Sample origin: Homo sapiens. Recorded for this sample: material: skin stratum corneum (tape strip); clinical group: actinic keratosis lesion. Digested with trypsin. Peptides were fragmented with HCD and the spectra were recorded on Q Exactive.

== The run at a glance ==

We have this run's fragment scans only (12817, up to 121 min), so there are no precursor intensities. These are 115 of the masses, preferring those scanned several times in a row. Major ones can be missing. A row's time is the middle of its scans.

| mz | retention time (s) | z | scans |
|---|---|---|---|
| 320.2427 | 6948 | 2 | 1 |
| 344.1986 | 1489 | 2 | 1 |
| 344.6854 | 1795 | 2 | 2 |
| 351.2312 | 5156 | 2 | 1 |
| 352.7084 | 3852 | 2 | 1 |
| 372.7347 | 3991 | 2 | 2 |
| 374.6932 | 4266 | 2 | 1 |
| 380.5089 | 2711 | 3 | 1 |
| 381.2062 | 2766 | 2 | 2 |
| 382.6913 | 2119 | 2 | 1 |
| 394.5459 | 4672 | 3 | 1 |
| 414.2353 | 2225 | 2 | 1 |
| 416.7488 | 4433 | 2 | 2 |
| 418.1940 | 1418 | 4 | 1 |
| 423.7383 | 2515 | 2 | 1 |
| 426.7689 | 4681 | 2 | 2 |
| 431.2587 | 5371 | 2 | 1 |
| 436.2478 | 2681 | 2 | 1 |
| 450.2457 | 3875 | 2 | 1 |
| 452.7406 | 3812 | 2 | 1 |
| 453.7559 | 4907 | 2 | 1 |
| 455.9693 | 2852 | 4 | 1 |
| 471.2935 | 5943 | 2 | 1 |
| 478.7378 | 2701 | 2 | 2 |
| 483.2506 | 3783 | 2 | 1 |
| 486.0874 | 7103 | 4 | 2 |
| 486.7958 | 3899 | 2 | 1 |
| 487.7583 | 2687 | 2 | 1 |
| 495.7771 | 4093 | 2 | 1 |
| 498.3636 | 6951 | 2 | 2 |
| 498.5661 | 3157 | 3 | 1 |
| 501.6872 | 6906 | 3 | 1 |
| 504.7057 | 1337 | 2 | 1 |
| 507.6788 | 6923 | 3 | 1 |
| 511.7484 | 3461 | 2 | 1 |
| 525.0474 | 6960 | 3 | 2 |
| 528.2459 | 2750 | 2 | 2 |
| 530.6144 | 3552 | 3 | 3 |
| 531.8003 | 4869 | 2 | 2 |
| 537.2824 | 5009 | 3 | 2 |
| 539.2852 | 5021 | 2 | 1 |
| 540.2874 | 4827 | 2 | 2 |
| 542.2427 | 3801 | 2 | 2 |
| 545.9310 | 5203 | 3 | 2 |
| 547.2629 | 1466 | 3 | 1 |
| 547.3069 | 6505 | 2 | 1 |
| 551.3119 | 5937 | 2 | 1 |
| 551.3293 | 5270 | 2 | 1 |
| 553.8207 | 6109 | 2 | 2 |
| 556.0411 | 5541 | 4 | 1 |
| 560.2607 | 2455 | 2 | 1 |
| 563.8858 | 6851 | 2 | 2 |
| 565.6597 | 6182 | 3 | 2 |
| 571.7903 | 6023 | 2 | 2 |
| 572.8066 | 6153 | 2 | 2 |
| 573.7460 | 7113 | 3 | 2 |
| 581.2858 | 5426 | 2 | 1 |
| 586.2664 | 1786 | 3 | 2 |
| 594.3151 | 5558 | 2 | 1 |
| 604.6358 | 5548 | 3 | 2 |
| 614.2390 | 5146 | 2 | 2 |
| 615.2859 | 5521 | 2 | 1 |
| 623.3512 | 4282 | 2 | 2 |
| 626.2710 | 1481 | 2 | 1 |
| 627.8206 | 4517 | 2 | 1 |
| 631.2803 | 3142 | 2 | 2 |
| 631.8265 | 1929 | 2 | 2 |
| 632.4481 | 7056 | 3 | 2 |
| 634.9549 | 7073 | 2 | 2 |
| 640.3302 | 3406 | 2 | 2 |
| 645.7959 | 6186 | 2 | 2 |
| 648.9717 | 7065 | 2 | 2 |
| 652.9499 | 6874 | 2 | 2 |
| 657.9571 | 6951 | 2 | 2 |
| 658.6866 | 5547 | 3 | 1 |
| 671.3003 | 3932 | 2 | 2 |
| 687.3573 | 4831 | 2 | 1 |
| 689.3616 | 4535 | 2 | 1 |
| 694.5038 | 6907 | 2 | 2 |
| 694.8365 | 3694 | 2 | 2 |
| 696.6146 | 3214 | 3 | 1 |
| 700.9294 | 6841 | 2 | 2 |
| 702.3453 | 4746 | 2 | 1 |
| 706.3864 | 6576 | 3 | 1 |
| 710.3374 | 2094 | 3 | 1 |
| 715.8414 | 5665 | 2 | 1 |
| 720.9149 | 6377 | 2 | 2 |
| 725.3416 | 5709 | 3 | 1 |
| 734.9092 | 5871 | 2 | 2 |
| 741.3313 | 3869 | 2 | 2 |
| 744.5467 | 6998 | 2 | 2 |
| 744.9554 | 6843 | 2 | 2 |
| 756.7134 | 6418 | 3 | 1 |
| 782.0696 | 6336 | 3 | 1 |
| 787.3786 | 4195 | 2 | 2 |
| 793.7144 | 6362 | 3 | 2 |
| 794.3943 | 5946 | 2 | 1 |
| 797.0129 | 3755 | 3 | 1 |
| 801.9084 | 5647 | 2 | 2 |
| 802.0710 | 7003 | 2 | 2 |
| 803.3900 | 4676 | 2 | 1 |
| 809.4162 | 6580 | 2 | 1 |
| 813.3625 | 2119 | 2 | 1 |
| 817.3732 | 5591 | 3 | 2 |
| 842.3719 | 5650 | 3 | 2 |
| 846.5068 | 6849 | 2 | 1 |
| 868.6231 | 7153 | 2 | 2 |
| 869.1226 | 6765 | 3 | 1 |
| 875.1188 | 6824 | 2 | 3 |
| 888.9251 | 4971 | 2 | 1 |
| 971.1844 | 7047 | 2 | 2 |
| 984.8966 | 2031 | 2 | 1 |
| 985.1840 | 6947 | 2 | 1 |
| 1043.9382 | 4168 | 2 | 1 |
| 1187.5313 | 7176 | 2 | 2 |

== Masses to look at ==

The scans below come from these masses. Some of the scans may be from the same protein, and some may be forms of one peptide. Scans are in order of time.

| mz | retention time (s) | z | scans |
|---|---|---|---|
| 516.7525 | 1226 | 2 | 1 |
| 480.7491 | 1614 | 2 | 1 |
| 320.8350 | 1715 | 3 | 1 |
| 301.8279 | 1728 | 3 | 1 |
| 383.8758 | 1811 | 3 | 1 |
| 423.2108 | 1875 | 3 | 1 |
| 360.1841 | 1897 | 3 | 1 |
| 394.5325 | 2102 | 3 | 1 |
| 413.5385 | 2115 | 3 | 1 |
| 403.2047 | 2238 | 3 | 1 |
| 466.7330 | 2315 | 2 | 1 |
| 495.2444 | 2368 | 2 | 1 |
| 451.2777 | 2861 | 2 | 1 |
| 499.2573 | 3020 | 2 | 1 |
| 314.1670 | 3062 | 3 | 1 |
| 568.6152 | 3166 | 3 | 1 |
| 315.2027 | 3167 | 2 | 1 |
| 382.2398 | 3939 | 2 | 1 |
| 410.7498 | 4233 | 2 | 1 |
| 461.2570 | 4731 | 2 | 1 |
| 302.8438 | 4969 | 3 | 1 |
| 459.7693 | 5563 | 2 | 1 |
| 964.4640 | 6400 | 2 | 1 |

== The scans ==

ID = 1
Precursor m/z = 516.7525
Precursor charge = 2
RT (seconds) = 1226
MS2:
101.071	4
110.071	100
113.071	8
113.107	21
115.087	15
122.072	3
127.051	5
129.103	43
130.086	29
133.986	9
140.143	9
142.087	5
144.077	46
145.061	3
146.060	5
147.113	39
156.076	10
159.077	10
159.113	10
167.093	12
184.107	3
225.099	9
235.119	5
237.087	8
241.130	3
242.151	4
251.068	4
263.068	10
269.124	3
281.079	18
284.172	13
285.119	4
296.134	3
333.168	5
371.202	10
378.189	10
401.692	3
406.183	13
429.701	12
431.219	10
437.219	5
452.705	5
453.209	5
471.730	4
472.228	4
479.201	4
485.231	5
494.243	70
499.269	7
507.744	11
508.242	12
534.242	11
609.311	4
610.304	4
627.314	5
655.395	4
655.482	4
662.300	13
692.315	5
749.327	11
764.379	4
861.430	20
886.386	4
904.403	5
Top hit: (+43.01)-AGPHQQSHK
ID confidence: very likely
Source protein: Filaggrin (FLG, P20930)
Ions assigned: 101.07 [immonium Q], 110.07 [immonium H], 129.10 [y1-H2O+], 130.09 [y1-NH3+], 144.08 [a2+], 147.11 [y1+], 225.10 [internal SH], 235.12 [internal PH], 241.13 [a3+], 269.12 [b3+], 284.17 [y2+], 371.20 [y3+], 378.19 [a4+], 406.18 [b4+], 431.22 [y7++], 507.74 [prec-H2O++], 508.24 [prec-NH3++], 534.24 [b5+], 609.31 [y5-H2O+], 627.31 [y5+], 662.30 [b6+], 749.33 [b7+], 764.38 [y6+], 861.43 [y7+], 886.39 [b8+]

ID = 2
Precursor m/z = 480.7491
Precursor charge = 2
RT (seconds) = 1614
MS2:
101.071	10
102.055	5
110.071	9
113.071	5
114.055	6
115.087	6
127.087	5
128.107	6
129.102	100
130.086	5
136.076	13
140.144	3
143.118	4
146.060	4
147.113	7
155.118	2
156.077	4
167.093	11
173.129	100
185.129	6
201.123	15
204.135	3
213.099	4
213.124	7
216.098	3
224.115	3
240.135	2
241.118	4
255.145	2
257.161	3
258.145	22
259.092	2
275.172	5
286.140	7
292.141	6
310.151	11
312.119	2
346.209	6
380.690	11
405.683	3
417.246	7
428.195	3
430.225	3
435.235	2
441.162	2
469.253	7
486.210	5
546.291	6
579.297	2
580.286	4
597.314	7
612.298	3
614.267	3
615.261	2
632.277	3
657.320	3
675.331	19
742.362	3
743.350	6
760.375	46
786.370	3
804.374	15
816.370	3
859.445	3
Top hit: TVYQH(+57.02)QK
ID confidence: very likely
Source protein: Alpha-S2-casein (CSN1S2, P02663, Bos taurus), a common contaminant
Ions assigned: 101.07 [immonium Q], 110.07 [immonium H], 129.10 [y1-H2O+], 130.09 [y1-NH3+], 136.08 [immonium Y], 147.11 [y1+], 173.13 [a2+], 201.12 [b2+], 257.16 [y2-H2O+], 258.15 [y2-NH3+], 275.17 [y2+], 380.69 [y5++], 430.23 [y6++], 469.25 [y3+], 486.21 [internal YQH(+57.02)], 579.30 [y4-H2O+], 580.29 [y4-NH3+], 597.31 [y4+], 614.27 [internal YQH(+57.02)Q], 743.35 [y5-NH3+], 760.38 [y5+], 859.45 [y6+]

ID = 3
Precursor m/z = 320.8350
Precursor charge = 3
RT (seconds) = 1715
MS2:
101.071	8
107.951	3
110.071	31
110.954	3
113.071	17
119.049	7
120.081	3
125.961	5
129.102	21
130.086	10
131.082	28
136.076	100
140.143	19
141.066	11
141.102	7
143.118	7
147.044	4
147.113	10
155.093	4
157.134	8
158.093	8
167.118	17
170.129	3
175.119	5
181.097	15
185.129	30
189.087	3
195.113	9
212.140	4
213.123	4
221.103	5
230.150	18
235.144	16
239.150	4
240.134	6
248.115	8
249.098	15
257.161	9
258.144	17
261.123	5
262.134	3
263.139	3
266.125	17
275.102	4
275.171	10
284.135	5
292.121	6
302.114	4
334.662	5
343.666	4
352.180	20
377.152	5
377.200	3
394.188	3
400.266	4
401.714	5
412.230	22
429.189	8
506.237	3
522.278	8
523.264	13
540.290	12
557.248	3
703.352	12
Top hit: (+57.02)-TVYQHQK
ID confidence: very likely
Source protein: Alpha-S2-casein (CSN1S2, P02663, Bos taurus), a common contaminant
Ions assigned: 101.07 [immonium Q], 110.07 [immonium H], 129.10 [y1-H2O+], 130.09 [y1-NH3+], 131.08 [a1+], 136.08 [immonium Y], 147.11 [y1+], 230.15 [a2+], 235.14 [internal VY-CO], 240.13 [b2-H2O+], 257.16 [y2-H2O+], 258.14 [b2+], 262.13 [y4-NH3++], 263.14 [internal VY], 266.13 [internal QH], 275.17 [y2+], 334.66 [b5-H2O++], 343.67 [b5++], 352.18 [y5++], 401.71 [y6++], 412.23 [y3+], 429.19 [internal YQH], 522.28 [y4-H2O+], 523.26 [y4-NH3+], 540.29 [y4+], 557.25 [internal YQHQ], 703.35 [y5+]

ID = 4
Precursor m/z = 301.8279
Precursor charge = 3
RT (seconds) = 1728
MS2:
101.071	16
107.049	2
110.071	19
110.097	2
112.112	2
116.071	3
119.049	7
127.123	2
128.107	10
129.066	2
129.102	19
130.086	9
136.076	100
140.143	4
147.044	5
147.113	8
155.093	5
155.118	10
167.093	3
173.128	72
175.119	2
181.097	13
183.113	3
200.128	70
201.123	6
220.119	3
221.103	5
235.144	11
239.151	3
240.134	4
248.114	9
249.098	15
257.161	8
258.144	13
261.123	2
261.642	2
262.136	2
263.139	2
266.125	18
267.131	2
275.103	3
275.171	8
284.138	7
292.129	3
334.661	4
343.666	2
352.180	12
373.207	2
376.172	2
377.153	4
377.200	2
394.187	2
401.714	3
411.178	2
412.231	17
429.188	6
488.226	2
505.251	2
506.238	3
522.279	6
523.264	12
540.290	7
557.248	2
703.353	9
Compared with scan 3, the neutral mass is about 57.02 Da lighter. The peaks in common include scan 3's y1+, y2+, y3+, y4+, y5+, y5++ and y6++. Shifted by that mass: that scan's b2+ to 201.12.
Top hit: TVYQHQK
ID confidence: near certain
Source protein: Alpha-S2-casein (CSN1S2, P02663, Bos taurus), a common contaminant
Ions assigned: 101.07 [immonium Q], 110.07 [immonium H], 129.10 [y1-H2O+], 130.09 [y1-NH3+], 136.08 [immonium Y], 147.11 [y1+], 173.13 [a2+], 183.11 [b2-H2O+], 201.12 [b2+], 235.14 [internal VY-CO], 257.16 [y2-H2O+], 258.14 [y2-NH3+], 262.14 [y4-NH3++], 263.14 [internal VY], 266.13 [internal QH], 275.17 [y2+], 292.13 [internal YQ], 343.67 [y5-NH3++], 352.18 [y5++], 401.71 [y6++], 412.23 [y3+], 429.19 [internal YQH], 522.28 [y4-H2O+], 523.26 [y4-NH3+], 540.29 [y4+], 557.25 [internal YQHQ], 703.35 [y5+]

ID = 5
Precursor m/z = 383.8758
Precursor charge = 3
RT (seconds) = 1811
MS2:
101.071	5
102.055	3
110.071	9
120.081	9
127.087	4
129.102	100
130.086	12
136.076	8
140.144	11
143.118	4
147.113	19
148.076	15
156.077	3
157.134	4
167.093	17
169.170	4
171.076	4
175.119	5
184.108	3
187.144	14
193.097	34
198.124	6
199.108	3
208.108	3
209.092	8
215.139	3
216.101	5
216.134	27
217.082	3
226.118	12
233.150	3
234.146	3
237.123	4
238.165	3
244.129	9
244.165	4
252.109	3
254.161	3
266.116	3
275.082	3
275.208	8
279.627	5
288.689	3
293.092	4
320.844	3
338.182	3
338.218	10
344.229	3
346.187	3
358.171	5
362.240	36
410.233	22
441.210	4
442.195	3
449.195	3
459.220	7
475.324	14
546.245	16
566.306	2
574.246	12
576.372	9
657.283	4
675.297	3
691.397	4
Top hit: DKNTDTLSKK
ID confidence: near certain
Source protein: Filaggrin (FLG, P20930)
Ions assigned: 129.10 [y1-H2O+], 130.09 [y1-NH3+], 147.11 [y1+], 171.08 [b3-NH3++], 216.13 [a2+], 226.12 [b2-H2O+], 238.17 [y4++], 244.13 [b2+], 275.21 [y2+], 288.69 [y5++], 344.23 [y3-H2O+], 358.17 [b3+], 362.24 [y3+], 441.21 [b4-H2O+], 442.20 [b4-NH3+], 459.22 [b4+], 475.32 [y4+], 574.25 [b5+], 576.37 [y5+], 657.28 [b6-H2O+], 675.30 [b6+], 691.40 [y6+]

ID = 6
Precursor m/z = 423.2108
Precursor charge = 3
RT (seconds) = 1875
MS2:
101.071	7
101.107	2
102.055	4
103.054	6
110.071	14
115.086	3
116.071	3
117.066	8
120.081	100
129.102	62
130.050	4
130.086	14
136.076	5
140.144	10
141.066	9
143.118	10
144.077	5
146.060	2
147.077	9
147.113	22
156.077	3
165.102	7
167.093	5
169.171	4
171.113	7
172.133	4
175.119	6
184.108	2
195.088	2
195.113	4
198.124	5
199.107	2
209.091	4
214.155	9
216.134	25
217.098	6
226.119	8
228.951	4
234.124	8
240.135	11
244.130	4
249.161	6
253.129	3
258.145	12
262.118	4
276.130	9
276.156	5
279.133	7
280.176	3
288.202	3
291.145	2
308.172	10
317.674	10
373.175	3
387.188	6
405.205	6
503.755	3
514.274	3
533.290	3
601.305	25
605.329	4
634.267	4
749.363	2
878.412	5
Top hit: FNKEDTKEEK
ID confidence: near certain
Source protein: Serpin B3 (SERPINB3, P29508)
Ions assigned: 101.11 [immonium K], 102.06 [immonium E], 120.08 [immonium F], 129.10 [y1-H2O+], 130.09 [y1-NH3+], 147.11 [y1+], 234.12 [a2+], 258.15 [y2-H2O+], 262.12 [b2+], 276.16 [y2+], 317.67 [y5++], 373.18 [internal KED], 387.19 [y3-H2O+], 405.21 [y3+], 503.76 [y8++], 533.29 [y4+], 749.36 [y6+], 878.41 [y7+]

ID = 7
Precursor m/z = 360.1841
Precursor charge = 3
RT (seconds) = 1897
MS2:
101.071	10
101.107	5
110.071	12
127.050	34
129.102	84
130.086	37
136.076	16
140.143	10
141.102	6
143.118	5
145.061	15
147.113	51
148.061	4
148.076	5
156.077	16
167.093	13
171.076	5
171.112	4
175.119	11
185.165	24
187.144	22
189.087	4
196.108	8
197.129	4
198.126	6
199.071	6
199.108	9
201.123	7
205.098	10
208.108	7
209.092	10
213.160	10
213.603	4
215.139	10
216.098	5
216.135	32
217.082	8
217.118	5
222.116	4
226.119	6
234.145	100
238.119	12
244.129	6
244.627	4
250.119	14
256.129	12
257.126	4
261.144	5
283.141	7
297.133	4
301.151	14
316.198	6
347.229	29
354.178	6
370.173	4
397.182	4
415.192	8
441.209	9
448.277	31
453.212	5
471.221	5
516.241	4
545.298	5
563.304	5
Top hit: (+57.02)-DKNTDTLSK
ID confidence: likely
Source protein: Filaggrin (FLG, P20930), if the peptide is right
Ions assigned: 101.11 [immonium K], 129.10 [y1-H2O+], 130.09 [y1-NH3+], 145.06 [a1+], 147.11 [y1+], 187.14 [internal TL-CO], 189.09 [internal TD-CO], 197.13 [internal TL-H2O], 199.07 [internal TD-H2O], 201.12 [internal LS], 215.14 [internal TL], 216.10 [internal NT], 216.14 [y2-H2O+], 217.08 [internal TD], 217.12 [y2-NH3+], 234.15 [y2+], 283.14 [b2-H2O+], 301.15 [b2+], 347.23 [y3+], 354.18 [prec-H2O+++], 397.18 [b3-H2O+], 415.19 [b3+], 448.28 [y4+], 516.24 [b4+], 545.30 [y5-H2O+], 563.30 [y5+]

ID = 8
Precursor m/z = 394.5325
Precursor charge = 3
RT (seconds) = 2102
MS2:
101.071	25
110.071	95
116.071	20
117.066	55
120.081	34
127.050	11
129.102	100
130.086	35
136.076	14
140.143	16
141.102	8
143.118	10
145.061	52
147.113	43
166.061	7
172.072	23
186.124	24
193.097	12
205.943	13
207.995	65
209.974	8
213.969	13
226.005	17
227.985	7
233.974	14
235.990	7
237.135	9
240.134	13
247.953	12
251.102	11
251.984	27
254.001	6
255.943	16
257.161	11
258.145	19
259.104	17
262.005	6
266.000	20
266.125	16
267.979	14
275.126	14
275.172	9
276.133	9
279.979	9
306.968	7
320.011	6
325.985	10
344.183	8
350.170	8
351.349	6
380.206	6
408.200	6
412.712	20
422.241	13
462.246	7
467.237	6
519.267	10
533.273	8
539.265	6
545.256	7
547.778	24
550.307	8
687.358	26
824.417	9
Top hit: SGNVHHQFQK
ID confidence: near certain
Source protein: Serpin B3 (SERPINB3, P29508) (or a close relative)
Ions assigned: 101.07 [immonium Q], 110.07 [immonium H], 117.07 [a2+], 120.08 [immonium F], 127.05 [b2-H2O+], 129.10 [y1-H2O+], 130.09 [y1-NH3+], 145.06 [b2+], 147.11 [y1+], 172.07 [internal GN], 237.14 [internal VH], 257.16 [y2-H2O+], 258.15 [y2-NH3+], 259.10 [b3+], 266.13 [internal HQ], 275.13 [internal HH], 275.17 [y2+], 276.13 [internal QF], 344.18 [y5++], 408.20 [internal GNVH], 412.71 [y6++], 422.24 [y3+], 462.25 [y7++], 519.27 [y8++], 533.27 [y4-NH3+], 539.27 [y9-NH3++], 547.78 [y9++], 687.36 [y5+], 824.42 [y6+]

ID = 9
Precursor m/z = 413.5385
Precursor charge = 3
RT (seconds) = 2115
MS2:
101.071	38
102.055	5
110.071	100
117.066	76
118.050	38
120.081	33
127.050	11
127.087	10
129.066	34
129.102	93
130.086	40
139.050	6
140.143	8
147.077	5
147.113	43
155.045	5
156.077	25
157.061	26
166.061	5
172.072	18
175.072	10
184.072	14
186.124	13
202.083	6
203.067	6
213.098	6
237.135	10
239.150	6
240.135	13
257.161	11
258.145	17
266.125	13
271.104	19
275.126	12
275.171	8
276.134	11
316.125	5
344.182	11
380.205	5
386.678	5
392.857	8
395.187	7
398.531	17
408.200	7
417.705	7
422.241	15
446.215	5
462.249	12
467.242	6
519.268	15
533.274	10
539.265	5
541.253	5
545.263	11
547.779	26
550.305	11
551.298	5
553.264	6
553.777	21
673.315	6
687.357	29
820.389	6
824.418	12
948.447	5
Compared with scan 8, the neutral mass is about 57.02 Da heavier. Recurring here: that scan's y2+, y3+, y5+, y5++, y6+, y7++, y8++ and y9++. Moved by the same mass: that scan's b2+ to 202.08, b3+ to 316.13.
Top hit: (+57.02)-SGNVHHQFQK
ID confidence: very likely
Source protein: Serpin B3 (SERPINB3, P29508) (or a close relative)
Ions assigned: 101.07 [immonium Q], 110.07 [immonium H], 117.07 [a1+], 120.08 [immonium F], 129.10 [y1-H2O+], 130.09 [y1-NH3+], 147.11 [y1+], 172.07 [internal GN], 184.07 [b2-H2O+], 202.08 [b2+], 237.14 [internal VH], 257.16 [y2-H2O+], 258.15 [y2-NH3+], 266.13 [internal HQ], 275.13 [internal HH], 275.17 [y2+], 276.13 [internal QF], 316.13 [b3+], 344.18 [y5++], 408.20 [internal GNVH], 422.24 [y3+], 462.25 [y7++], 519.27 [y8++], 533.27 [y4-NH3+], 539.27 [y9-NH3++], 541.25 [internal HQFQ], 547.78 [y9++], 550.31 [y4+], 687.36 [y5+], 824.42 [y6+]

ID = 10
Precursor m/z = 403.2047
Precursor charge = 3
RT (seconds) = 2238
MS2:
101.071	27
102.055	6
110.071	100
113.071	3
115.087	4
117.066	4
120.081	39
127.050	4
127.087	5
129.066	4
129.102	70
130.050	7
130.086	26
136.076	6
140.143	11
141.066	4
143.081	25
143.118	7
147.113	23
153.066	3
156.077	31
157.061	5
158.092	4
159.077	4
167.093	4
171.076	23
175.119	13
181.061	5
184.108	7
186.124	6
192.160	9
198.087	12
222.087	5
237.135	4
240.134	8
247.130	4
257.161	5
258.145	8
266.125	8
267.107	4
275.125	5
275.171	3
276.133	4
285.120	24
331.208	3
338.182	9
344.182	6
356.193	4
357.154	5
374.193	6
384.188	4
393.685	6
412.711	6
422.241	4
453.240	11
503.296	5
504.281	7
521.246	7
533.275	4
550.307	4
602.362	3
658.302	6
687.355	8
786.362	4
Compared with scan 8, the neutral mass is about 26.02 Da heavier. The peaks in common include that scan's y1+, y2+, y3+, y5+, y5++ and y6++. Moved by the same mass: that scan's b2+ to 171.08, b3+ to 285.12.
Top hit: (+26.02)-SGNVHHQFQK
ID confidence: very likely
Source protein: Serpin B3 (SERPINB3, P29508) (or a close relative)
Ions assigned: 101.07 [immonium Q], 110.07 [immonium H], 120.08 [immonium F], 129.10 [y1-H2O+], 130.09 [y1-NH3+], 143.08 [a2+], 147.11 [y1+], 153.07 [b2-H2O+], 171.08 [b2+], 237.14 [internal VH], 247.13 [internal HH-CO], 257.16 [y2-H2O+], 258.15 [y2-NH3+], 266.13 [internal HQ], 267.11 [b3-H2O+], 275.13 [internal HH], 275.17 [y2+], 276.13 [internal QF], 285.12 [b3+], 344.18 [y5++], 356.19 [a4+], 374.19 [internal VHH], 384.19 [b4+], 393.69 [b7++], 412.71 [y6++], 422.24 [y3+], 521.25 [b5+], 533.28 [y4-NH3+], 658.30 [b6+], 687.36 [y5+], 786.36 [b7+]

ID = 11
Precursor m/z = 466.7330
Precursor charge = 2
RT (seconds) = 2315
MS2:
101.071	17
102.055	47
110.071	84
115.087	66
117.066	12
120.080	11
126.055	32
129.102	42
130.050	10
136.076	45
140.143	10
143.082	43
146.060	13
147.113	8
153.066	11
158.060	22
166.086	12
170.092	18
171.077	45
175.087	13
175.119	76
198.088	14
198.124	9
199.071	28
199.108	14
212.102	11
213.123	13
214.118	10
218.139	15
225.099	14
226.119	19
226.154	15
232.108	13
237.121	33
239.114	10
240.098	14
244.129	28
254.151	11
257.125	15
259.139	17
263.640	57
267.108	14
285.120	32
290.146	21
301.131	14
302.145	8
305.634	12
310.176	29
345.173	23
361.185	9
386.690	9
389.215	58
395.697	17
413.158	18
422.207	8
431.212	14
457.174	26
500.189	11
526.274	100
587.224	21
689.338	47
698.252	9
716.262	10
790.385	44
Top hit: AATYHVDR
ID confidence: near certain
Source protein: Serpin B3 (SERPINB3, P29508) (or a close relative)
Ions assigned: 110.07 [immonium H], 115.09 [a2+], 136.08 [immonium Y], 143.08 [b2+], 175.12 [y1+], 226.12 [b3-H2O+], 244.13 [b3+], 263.64 [y4++], 290.15 [y2+], 301.13 [internal YH], 345.17 [y5++], 386.69 [y6-H2O++], 389.22 [y3+], 395.70 [y6++], 422.21 [y7-H2O++], 431.21 [y7++], 526.27 [y4+], 689.34 [y5+], 790.39 [y6+]

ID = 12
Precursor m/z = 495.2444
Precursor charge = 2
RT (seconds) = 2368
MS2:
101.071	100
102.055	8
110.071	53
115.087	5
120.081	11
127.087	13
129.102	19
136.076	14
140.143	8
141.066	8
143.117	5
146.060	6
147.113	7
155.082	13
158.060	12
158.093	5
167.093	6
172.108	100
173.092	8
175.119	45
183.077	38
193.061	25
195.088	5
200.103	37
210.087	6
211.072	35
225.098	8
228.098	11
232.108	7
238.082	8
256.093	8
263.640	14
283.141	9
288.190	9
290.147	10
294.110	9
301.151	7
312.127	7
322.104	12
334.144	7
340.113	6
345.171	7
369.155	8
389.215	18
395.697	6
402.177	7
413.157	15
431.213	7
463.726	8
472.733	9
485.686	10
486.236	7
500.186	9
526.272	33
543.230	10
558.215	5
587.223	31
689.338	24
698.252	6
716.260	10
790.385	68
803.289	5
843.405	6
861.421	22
Relative to scan 11, this peptide measures about 57.02 Da heavier. Shared peaks include scan 11's y3+, y4+, y4++, y5+, y5++, y6+, y6++ and y7++. Shifted by that mass: scan 11's b2+ to 200.10, b3+ to 301.15.
Top hit: (+57.02)-AATYHVDR
ID confidence: very likely
Source protein: Serpin B3 (SERPINB3, P29508) (or a close relative)
Ions assigned: 101.07 [a1+], 110.07 [immonium H], 136.08 [immonium Y], 155.08 [internal AT-H2O], 158.09 [y1-NH3+], 172.11 [a2+], 173.09 [internal AT], 175.12 [y1+], 200.10 [b2+], 263.64 [y4++], 283.14 [b3-H2O+], 290.15 [y2+], 301.15 [b3+], 345.17 [y5++], 389.22 [y3+], 395.70 [y6++], 402.18 [internal TYH], 431.21 [y7++], 486.24 [prec-H2O++], 526.27 [y4+], 689.34 [y5+], 790.39 [y6+], 843.41 [y7-H2O+], 861.42 [y7+]

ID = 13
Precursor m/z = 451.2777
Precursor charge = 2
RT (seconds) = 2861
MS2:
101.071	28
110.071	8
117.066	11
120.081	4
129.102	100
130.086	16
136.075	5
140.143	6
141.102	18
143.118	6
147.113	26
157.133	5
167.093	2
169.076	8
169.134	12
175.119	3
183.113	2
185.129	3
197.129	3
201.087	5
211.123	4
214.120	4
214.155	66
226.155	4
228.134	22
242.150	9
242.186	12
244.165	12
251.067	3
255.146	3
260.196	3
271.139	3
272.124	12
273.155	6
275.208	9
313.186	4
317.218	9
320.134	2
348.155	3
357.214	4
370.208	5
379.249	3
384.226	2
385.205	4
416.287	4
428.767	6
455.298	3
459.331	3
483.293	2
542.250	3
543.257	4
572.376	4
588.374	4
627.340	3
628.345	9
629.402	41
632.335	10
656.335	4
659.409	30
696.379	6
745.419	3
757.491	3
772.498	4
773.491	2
Top hit: (+57.02)-SKGGVVGIK
ID confidence: very likely
Source protein: Fructose-bisphosphate aldolase A (ALDOA, P04075)
Ions assigned: 117.07 [a1+], 129.10 [y1-H2O+], 130.09 [y1-NH3+], 147.11 [y1+], 214.12 [internal GGV], 242.19 [y2-H2O+], 255.15 [b2-H2O+], 260.20 [y2+], 273.16 [b2+], 313.19 [internal GGVV], 317.22 [y3+], 379.25 [y8++], 416.29 [y4+], 572.38 [y6+], 629.40 [y7+], 757.49 [y8+]

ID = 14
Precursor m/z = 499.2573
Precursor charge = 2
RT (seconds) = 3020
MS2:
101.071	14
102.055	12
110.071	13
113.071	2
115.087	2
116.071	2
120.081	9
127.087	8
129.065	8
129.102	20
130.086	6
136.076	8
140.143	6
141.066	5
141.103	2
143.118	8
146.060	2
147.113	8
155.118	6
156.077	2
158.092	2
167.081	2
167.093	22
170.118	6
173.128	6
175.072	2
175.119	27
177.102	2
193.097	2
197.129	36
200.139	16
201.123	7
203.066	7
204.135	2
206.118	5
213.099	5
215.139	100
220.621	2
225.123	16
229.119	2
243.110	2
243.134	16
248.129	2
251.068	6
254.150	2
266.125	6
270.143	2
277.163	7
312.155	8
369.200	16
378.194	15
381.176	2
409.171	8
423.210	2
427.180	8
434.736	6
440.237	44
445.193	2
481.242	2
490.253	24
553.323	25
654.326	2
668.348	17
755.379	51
Top hit: ELSDIAH(+57.02)R
ID confidence: very likely
Source protein: Fructose-bisphosphate aldolase A (ALDOA, P04075)
Ions assigned: 102.06 [a1+], 110.07 [immonium H], 158.09 [y1-NH3+], 173.13 [internal LS-CO], 175.07 [internal SD-CO], 175.12 [y1+], 201.12 [internal LS], 203.07 [internal SD], 215.14 [a2+], 225.12 [b2-H2O+], 229.12 [internal DI], 243.13 [b2+], 266.13 [internal AH(+57.02)], 277.16 [y4++], 312.16 [b3-H2O+], 369.20 [y2+], 378.19 [y6++], 423.21 [y3-NH3+], 427.18 [b4-H2O+], 434.74 [y7++], 440.24 [y3+], 445.19 [b4+], 490.25 [prec-H2O++], 553.32 [y4+], 668.35 [y5+], 755.38 [y6+]

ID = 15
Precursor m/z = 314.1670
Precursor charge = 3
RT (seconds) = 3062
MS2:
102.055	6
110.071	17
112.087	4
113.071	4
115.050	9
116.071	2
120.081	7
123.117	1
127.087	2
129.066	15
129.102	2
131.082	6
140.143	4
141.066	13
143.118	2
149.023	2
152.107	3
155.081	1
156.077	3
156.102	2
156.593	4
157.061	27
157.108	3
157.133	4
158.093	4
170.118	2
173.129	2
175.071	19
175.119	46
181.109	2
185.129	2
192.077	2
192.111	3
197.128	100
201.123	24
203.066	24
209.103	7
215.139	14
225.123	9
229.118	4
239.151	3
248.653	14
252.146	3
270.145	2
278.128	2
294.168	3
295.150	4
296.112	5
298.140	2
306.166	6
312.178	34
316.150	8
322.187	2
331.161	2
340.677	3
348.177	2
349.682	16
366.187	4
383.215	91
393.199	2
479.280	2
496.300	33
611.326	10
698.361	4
Against scan 14, the neutral mass is about 57.02 Da lighter. Shared peaks include scan 14's y1+. Shifted by that mass, divided by the ion's charge: scan 14's y2+ to 312.18, y3+ to 383.22, y4+ to 496.30, y4++ to 248.65, y5+ to 611.33.
Top hit: ELSDIAHR
ID confidence: near certain
Source protein: Fructose-bisphosphate aldolase A (ALDOA, P04075)
Ions assigned: 102.06 [a1+], 110.07 [immonium H], 112.09 [immonium R-NH3], 156.59 [y2++], 157.11 [y1-H2O+], 157.13 [internal IA-CO], 158.09 [y1-NH3+], 173.13 [internal LS-CO], 175.07 [internal SD-CO], 175.12 [y1+], 181.11 [internal AH-CO], 185.13 [internal IA], 192.11 [y3++], 201.12 [internal LS], 203.07 [internal SD], 209.10 [internal AH], 215.14 [a2+], 225.12 [b2-H2O+], 229.12 [internal DI], 248.65 [y4++], 294.17 [y2-H2O+], 295.15 [y2-NH3+], 298.14 [internal LSD-H2O], 306.17 [y5++], 312.18 [y2+], 316.15 [internal LSD], 322.19 [internal IAH], 340.68 [y6-H2O++], 349.68 [y6++], 366.19 [y3-NH3+], 383.22 [y3+], 496.30 [y4+], 611.33 [y5+], 698.36 [y6+]

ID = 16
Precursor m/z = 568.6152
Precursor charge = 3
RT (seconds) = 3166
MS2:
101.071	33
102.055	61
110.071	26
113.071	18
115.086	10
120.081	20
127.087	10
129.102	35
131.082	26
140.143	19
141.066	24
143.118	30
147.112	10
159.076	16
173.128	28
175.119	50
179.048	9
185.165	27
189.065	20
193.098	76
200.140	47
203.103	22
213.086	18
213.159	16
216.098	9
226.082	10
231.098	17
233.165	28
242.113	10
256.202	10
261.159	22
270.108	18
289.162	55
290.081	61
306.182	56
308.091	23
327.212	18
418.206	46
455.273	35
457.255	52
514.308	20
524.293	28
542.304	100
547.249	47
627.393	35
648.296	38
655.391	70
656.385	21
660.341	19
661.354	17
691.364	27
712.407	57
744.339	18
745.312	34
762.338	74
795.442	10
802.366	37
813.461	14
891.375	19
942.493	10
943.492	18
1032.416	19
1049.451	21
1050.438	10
Top hit: (+57.02)-RLQSIGTENTEENR
ID confidence: likely
Source protein: Fructose-bisphosphate aldolase A (ALDOA, P04075), if the peptide is right
Ions assigned: 101.07 [immonium Q], 102.06 [immonium E], 131.08 [internal GT-CO], 141.07 [internal GT-H2O], 159.08 [internal GT], 175.12 [y1+], 203.10 [internal TE-CO], 213.09 [internal TE-H2O], 216.10 [internal QS], 231.10 [internal TE], 289.16 [y2+], 327.21 [b2+], 418.21 [y3+], 455.27 [b3+], 514.31 [a4+], 524.29 [b4-H2O+], 542.30 [b4+], 547.25 [y4+], 627.39 [a5+], 648.30 [y5+], 655.39 [b5+], 712.41 [b6+], 745.31 [y6-NH3+], 762.34 [y6+], 795.44 [b7-H2O+], 813.46 [b7+], 891.38 [y7+], 942.49 [b8+], 1032.42 [y9-NH3+], 1049.45 [y9+]

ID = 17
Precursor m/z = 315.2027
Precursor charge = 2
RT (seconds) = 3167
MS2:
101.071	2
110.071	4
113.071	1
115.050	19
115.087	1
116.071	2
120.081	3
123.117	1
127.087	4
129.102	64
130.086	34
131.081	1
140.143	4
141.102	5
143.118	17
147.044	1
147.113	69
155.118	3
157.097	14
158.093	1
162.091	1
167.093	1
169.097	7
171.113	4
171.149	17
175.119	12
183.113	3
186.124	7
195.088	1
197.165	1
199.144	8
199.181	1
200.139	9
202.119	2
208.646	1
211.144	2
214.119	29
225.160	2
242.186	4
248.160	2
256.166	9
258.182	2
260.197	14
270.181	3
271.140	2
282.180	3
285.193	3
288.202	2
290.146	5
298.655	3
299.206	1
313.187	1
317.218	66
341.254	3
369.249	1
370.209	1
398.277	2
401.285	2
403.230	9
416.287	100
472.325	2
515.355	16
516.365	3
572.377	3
Compared with scan 13, the neutral mass is about 272.15 Da lighter. Shared peaks include that scan's y1+, y2+, y3+, y4+ and y6+.
Top hit: GGVVGIK
ID confidence: near certain
Source protein: Fructose-bisphosphate aldolase A (ALDOA, P04075)
Ions assigned: 115.05 [b2+], 129.10 [y1-H2O+], 130.09 [y1-NH3+], 143.12 [internal GI-CO], 147.11 [y1+], 157.10 [internal GV], 171.11 [internal GI], 171.15 [internal VV-CO], 186.12 [a3+], 199.14 [internal VV], 208.65 [y4++], 214.12 [b3+], 242.19 [y2-H2O+], 256.17 [internal GVV], 258.18 [y5++], 260.20 [y2+], 270.18 [internal VGI], 285.19 [a4+], 299.21 [y3-H2O+], 313.19 [b4+], 317.22 [y3+], 369.25 [internal VVGI], 370.21 [b5+], 398.28 [y4-H2O+], 416.29 [y4+], 515.36 [y5+], 572.38 [y6+]

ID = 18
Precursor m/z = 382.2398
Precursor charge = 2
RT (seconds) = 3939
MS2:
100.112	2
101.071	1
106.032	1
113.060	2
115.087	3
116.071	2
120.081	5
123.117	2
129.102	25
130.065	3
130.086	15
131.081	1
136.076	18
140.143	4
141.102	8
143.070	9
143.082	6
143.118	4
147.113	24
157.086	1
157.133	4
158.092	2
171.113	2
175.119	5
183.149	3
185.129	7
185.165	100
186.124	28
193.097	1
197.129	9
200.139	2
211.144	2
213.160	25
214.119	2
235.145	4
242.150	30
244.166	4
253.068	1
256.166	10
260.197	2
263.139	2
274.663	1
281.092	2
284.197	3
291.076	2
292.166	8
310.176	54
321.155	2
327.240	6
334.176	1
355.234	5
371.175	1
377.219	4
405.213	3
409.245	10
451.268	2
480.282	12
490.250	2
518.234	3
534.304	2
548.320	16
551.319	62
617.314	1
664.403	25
Top hit: VLAAVYK
ID confidence: near certain
Source protein: Fructose-bisphosphate aldolase A (ALDOA, P04075) (or a close relative)
Ions assigned: 115.09 [internal AA-CO], 129.10 [y1-H2O+], 130.09 [y1-NH3+], 136.08 [immonium Y], 143.08 [internal AA], 143.12 [internal AV-CO], 147.11 [y1+], 157.13 [internal LA-CO], 171.11 [internal AV], 185.13 [internal LA], 185.17 [a2+], 213.16 [b2+], 235.15 [internal VY-CO], 242.15 [internal AAV], 256.17 [internal LAA], 263.14 [internal VY], 284.20 [b3+], 292.17 [y2-H2O+], 310.18 [y2+], 327.24 [a4+], 334.18 [internal AVY], 355.23 [b4+], 405.21 [internal AAVY], 409.25 [y3+], 480.28 [y4+], 551.32 [y5+], 664.40 [y6+]

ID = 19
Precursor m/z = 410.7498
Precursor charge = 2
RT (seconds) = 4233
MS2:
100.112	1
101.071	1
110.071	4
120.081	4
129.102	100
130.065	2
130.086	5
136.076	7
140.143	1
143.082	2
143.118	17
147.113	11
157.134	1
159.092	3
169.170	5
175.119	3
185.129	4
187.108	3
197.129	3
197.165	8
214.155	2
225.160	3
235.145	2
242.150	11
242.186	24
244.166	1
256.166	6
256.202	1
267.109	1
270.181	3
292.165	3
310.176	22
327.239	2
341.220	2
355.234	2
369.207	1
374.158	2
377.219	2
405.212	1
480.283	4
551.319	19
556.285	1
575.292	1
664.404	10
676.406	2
Compared with scan 18, the neutral mass is about 57.02 Da heavier. Recurring here: scan 18's y1+, y2+, y4+, y5+ and y6+. Moved by the same mass: that scan's b2+ to 270.18, b3+ to 341.22.
Top hit: (+57.02)-VLAAVYK
ID confidence: very likely
Source protein: Fructose-bisphosphate aldolase A (ALDOA, P04075) (or a close relative)
Ions assigned: 129.10 [a1+], 130.09 [y1-NH3+], 136.08 [immonium Y], 143.08 [internal AA], 147.11 [y1+], 157.13 [internal LA-CO], 185.13 [internal LA], 242.15 [internal AAV], 242.19 [a2+], 256.17 [internal LAA], 270.18 [b2+], 292.17 [y2-H2O+], 310.18 [y2+], 341.22 [b3+], 355.23 [internal LAAV], 405.21 [internal AAVY], 480.28 [y4+], 551.32 [y5+], 664.40 [y6+]

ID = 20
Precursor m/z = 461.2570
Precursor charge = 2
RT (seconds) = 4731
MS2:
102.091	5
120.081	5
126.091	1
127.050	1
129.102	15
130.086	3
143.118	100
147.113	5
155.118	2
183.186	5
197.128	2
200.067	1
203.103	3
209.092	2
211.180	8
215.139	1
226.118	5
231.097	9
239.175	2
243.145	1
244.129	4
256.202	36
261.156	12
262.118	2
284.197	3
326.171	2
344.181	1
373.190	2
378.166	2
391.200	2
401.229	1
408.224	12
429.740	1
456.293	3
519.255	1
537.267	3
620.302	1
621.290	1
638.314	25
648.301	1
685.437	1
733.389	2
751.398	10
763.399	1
Top hit: (+57.02)-LLTEFNK
ID confidence: very likely
Source protein: Serpin B3 (SERPINB3, P29508) (or a close relative)
Ions assigned: 120.08 [immonium F], 129.10 [y1-H2O+], 130.09 [y1-NH3+], 143.12 [a1+], 147.11 [y1+], 197.13 [internal LT-H2O], 203.10 [internal TE-CO], 215.14 [internal LT], 231.10 [internal TE], 243.15 [y2-H2O+], 244.13 [y2-NH3+], 256.20 [a2+], 261.16 [y2+], 262.12 [internal FN], 284.20 [b2+], 326.17 [internal LTE-H2O], 344.18 [internal LTE], 378.17 [internal TEF], 391.20 [y3-NH3+], 408.22 [y3+], 519.26 [y4-H2O+], 537.27 [y4+], 620.30 [y5-H2O+], 621.29 [y5-NH3+], 638.31 [y5+], 733.39 [y6-H2O+], 751.40 [y6+]

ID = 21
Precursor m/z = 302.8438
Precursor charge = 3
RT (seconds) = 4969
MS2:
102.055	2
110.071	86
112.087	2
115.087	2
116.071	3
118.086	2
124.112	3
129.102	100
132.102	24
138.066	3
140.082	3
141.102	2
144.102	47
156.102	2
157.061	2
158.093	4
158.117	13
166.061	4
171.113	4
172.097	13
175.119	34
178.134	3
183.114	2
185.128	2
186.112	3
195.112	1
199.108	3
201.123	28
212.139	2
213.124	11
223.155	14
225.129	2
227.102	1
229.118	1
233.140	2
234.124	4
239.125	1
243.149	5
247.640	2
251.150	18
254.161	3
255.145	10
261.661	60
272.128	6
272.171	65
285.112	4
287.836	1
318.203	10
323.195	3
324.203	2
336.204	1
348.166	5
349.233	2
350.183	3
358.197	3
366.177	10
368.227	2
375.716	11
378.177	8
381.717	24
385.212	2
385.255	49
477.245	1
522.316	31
Top hit: (+57.02)-VDLHLPR
ID confidence: very likely
Source protein: Serpin B3 (SERPINB3, P29508) (or a close relative)
Ions assigned: 110.07 [immonium H], 112.09 [immonium R-NH3], 129.10 [a1+], 158.09 [y1-NH3+], 175.12 [y1+], 201.12 [internal DL-CO], 223.16 [internal LH-CO], 229.12 [internal DL], 251.15 [internal LH], 254.16 [y2-H2O+], 255.15 [y2-NH3+], 261.66 [y4++], 272.17 [y2+], 318.20 [y5++], 366.18 [internal DLH], 368.23 [y3-NH3+], 375.72 [y6++], 385.21 [b3+], 385.26 [y3+], 522.32 [y4+]

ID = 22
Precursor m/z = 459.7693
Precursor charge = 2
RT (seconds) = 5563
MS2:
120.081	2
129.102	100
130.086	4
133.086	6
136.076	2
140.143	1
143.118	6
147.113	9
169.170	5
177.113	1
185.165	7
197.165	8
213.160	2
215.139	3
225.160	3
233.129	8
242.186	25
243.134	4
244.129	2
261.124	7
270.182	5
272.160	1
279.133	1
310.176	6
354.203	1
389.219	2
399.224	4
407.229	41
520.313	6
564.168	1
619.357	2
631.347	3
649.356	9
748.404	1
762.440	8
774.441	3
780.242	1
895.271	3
Top hit: (+57.02)-VLEIPYK
ID confidence: very likely
Source protein: Serpin B3 (SERPINB3, P29508) (or a close relative)
Ions assigned: 129.10 [a1+], 130.09 [y1-NH3+], 136.08 [immonium Y], 147.11 [y1+], 215.14 [internal LE-CO], 233.13 [internal PY-CO], 242.19 [a2+], 243.13 [internal LE], 261.12 [internal PY], 270.18 [b2+], 310.18 [y2+], 389.22 [y3-H2O+], 399.22 [b3+], 407.23 [y3+], 520.31 [y4+], 631.35 [y5-H2O+], 649.36 [y5+], 762.44 [y6+]

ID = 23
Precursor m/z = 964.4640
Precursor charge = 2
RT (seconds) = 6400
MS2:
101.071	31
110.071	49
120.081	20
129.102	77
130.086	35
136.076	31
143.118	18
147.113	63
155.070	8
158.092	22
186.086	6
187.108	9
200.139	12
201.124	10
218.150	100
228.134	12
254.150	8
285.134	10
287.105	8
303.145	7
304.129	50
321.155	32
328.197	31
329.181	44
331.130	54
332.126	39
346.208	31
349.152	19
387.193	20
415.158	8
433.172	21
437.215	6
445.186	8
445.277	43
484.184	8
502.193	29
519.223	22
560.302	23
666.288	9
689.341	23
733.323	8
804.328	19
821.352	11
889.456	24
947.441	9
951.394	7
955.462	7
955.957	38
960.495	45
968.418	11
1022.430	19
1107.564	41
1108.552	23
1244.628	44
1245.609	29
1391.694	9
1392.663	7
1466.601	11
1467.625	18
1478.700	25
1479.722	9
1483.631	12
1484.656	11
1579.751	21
Top hit: (+57.02)-QYTSFHFASLEDVQAK
ID confidence: toss-up
Source protein: Serpin B3 (SERPINB3, P29508), if the peptide is right
Ions assigned: 101.07 [immonium Q], 110.07 [immonium H], 120.08 [immonium F], 129.10 [y1-H2O+], 130.09 [y1-NH3+], 136.08 [immonium Y], 147.11 [y1+], 158.09 [a1+], 186.09 [b1+], 200.14 [y2-H2O+], 201.12 [y2-NH3+], 218.15 [y2+], 228.13 [internal VQ], 285.13 [internal FH], 321.16 [a2+], 328.20 [y3-H2O+], 329.18 [y3-NH3+], 332.13 [b2-NH3+], 346.21 [y3+], 349.15 [b2+], 433.17 [b3-NH3+], 445.28 [y4+], 519.22 [b4-H2O+], 560.30 [y5+], 666.29 [b5-H2O+], 689.34 [y6+], 733.32 [b12-H2O++], 804.33 [b6-NH3+], 821.35 [b6+], 889.46 [y8+], 951.39 [b7-NH3+], 955.46 [prec-H2O++], 955.96 [prec-NH3++], 960.50 [y9+], 968.42 [b7+], 1022.43 [b8-NH3+], 1107.56 [y10+], 1244.63 [y11+], 1391.69 [y12+], 1466.60 [b12-NH3+], 1478.70 [y13+], 1483.63 [b12+], 1579.75 [y14+]

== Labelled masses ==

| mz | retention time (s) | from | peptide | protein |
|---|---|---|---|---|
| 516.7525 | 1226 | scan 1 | (+43.01)-AGPHQQSHK | FLG |
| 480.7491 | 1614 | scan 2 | TVYQH(+57.02)QK | CSN1S2 of Bos taurus, a contaminant |
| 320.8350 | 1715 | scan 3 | (+57.02)-TVYQHQK | CSN1S2 of Bos taurus, a contaminant |
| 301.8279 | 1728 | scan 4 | TVYQHQK | CSN1S2 of Bos taurus, a contaminant |
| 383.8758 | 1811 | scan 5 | DKNTDTLSKK | FLG |
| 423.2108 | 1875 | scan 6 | FNKEDTKEEK | SERPINB3 |
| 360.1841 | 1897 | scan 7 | (+57.02)-DKNTDTLSK (uncertain) | FLG, if the peptide is right |
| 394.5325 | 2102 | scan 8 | SGNVHHQFQK | SERPINB3 (or a close relative) |
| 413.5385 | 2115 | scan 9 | (+57.02)-SGNVHHQFQK | SERPINB3 (or a close relative) |
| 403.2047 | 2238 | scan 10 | (+26.02)-SGNVHHQFQK | SERPINB3 (or a close relative) |
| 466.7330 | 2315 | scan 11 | AATYHVDR | SERPINB3 (or a close relative) |
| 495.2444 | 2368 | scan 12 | (+57.02)-AATYHVDR | SERPINB3 (or a close relative) |
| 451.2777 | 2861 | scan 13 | (+57.02)-SKGGVVGIK | ALDOA |
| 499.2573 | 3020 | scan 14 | ELSDIAH(+57.02)R | ALDOA |
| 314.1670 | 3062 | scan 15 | ELSDIAHR | ALDOA |
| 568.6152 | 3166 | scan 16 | (+57.02)-RLQSIGTENTEENR (uncertain) | ALDOA, if the peptide is right |
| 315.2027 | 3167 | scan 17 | GGVVGIK | ALDOA |
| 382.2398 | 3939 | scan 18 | VLAAVYK | ALDOA (or a close relative) |
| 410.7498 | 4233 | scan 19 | (+57.02)-VLAAVYK | ALDOA (or a close relative) |
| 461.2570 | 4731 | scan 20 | (+57.02)-LLTEFNK | SERPINB3 (or a close relative) |
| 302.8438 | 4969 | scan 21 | (+57.02)-VDLHLPR | SERPINB3 (or a close relative) |
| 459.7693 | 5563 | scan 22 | (+57.02)-VLEIPYK | SERPINB3 (or a close relative) |
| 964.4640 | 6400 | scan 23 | (+57.02)-QYTSFHFASLEDVQAK (only a guess) | SERPINB3, if the peptide is right |

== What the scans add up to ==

- Scans 1 and 5: 2 peptides of Filaggrin (FLG, P20930). These scans cover residues 22-31 and 1416-1424 of its 4061 residues. Scan 7 may belong here too.
- Scans 6, 8, 9, 10, 11, 12, 20, 21 and 22: 6 peptides of Serpin B3 (SERPINB3, P29508). These scans cover residues 70-94, 190-199, 231-237 and 280-286 of its 390 residues. 5 of the peptides could also come from a close relative. Scan 23 may belong here too.
- Scans 13, 14, 15, 17, 18 and 19: 4 peptides of Fructose-bisphosphate aldolase A (ALDOA, P04075). These scans cover residues 15-22, 100-108 and 209-215 of its 364 residues. 1 of the peptides could also come from a close relative. Scan 16 may belong here too.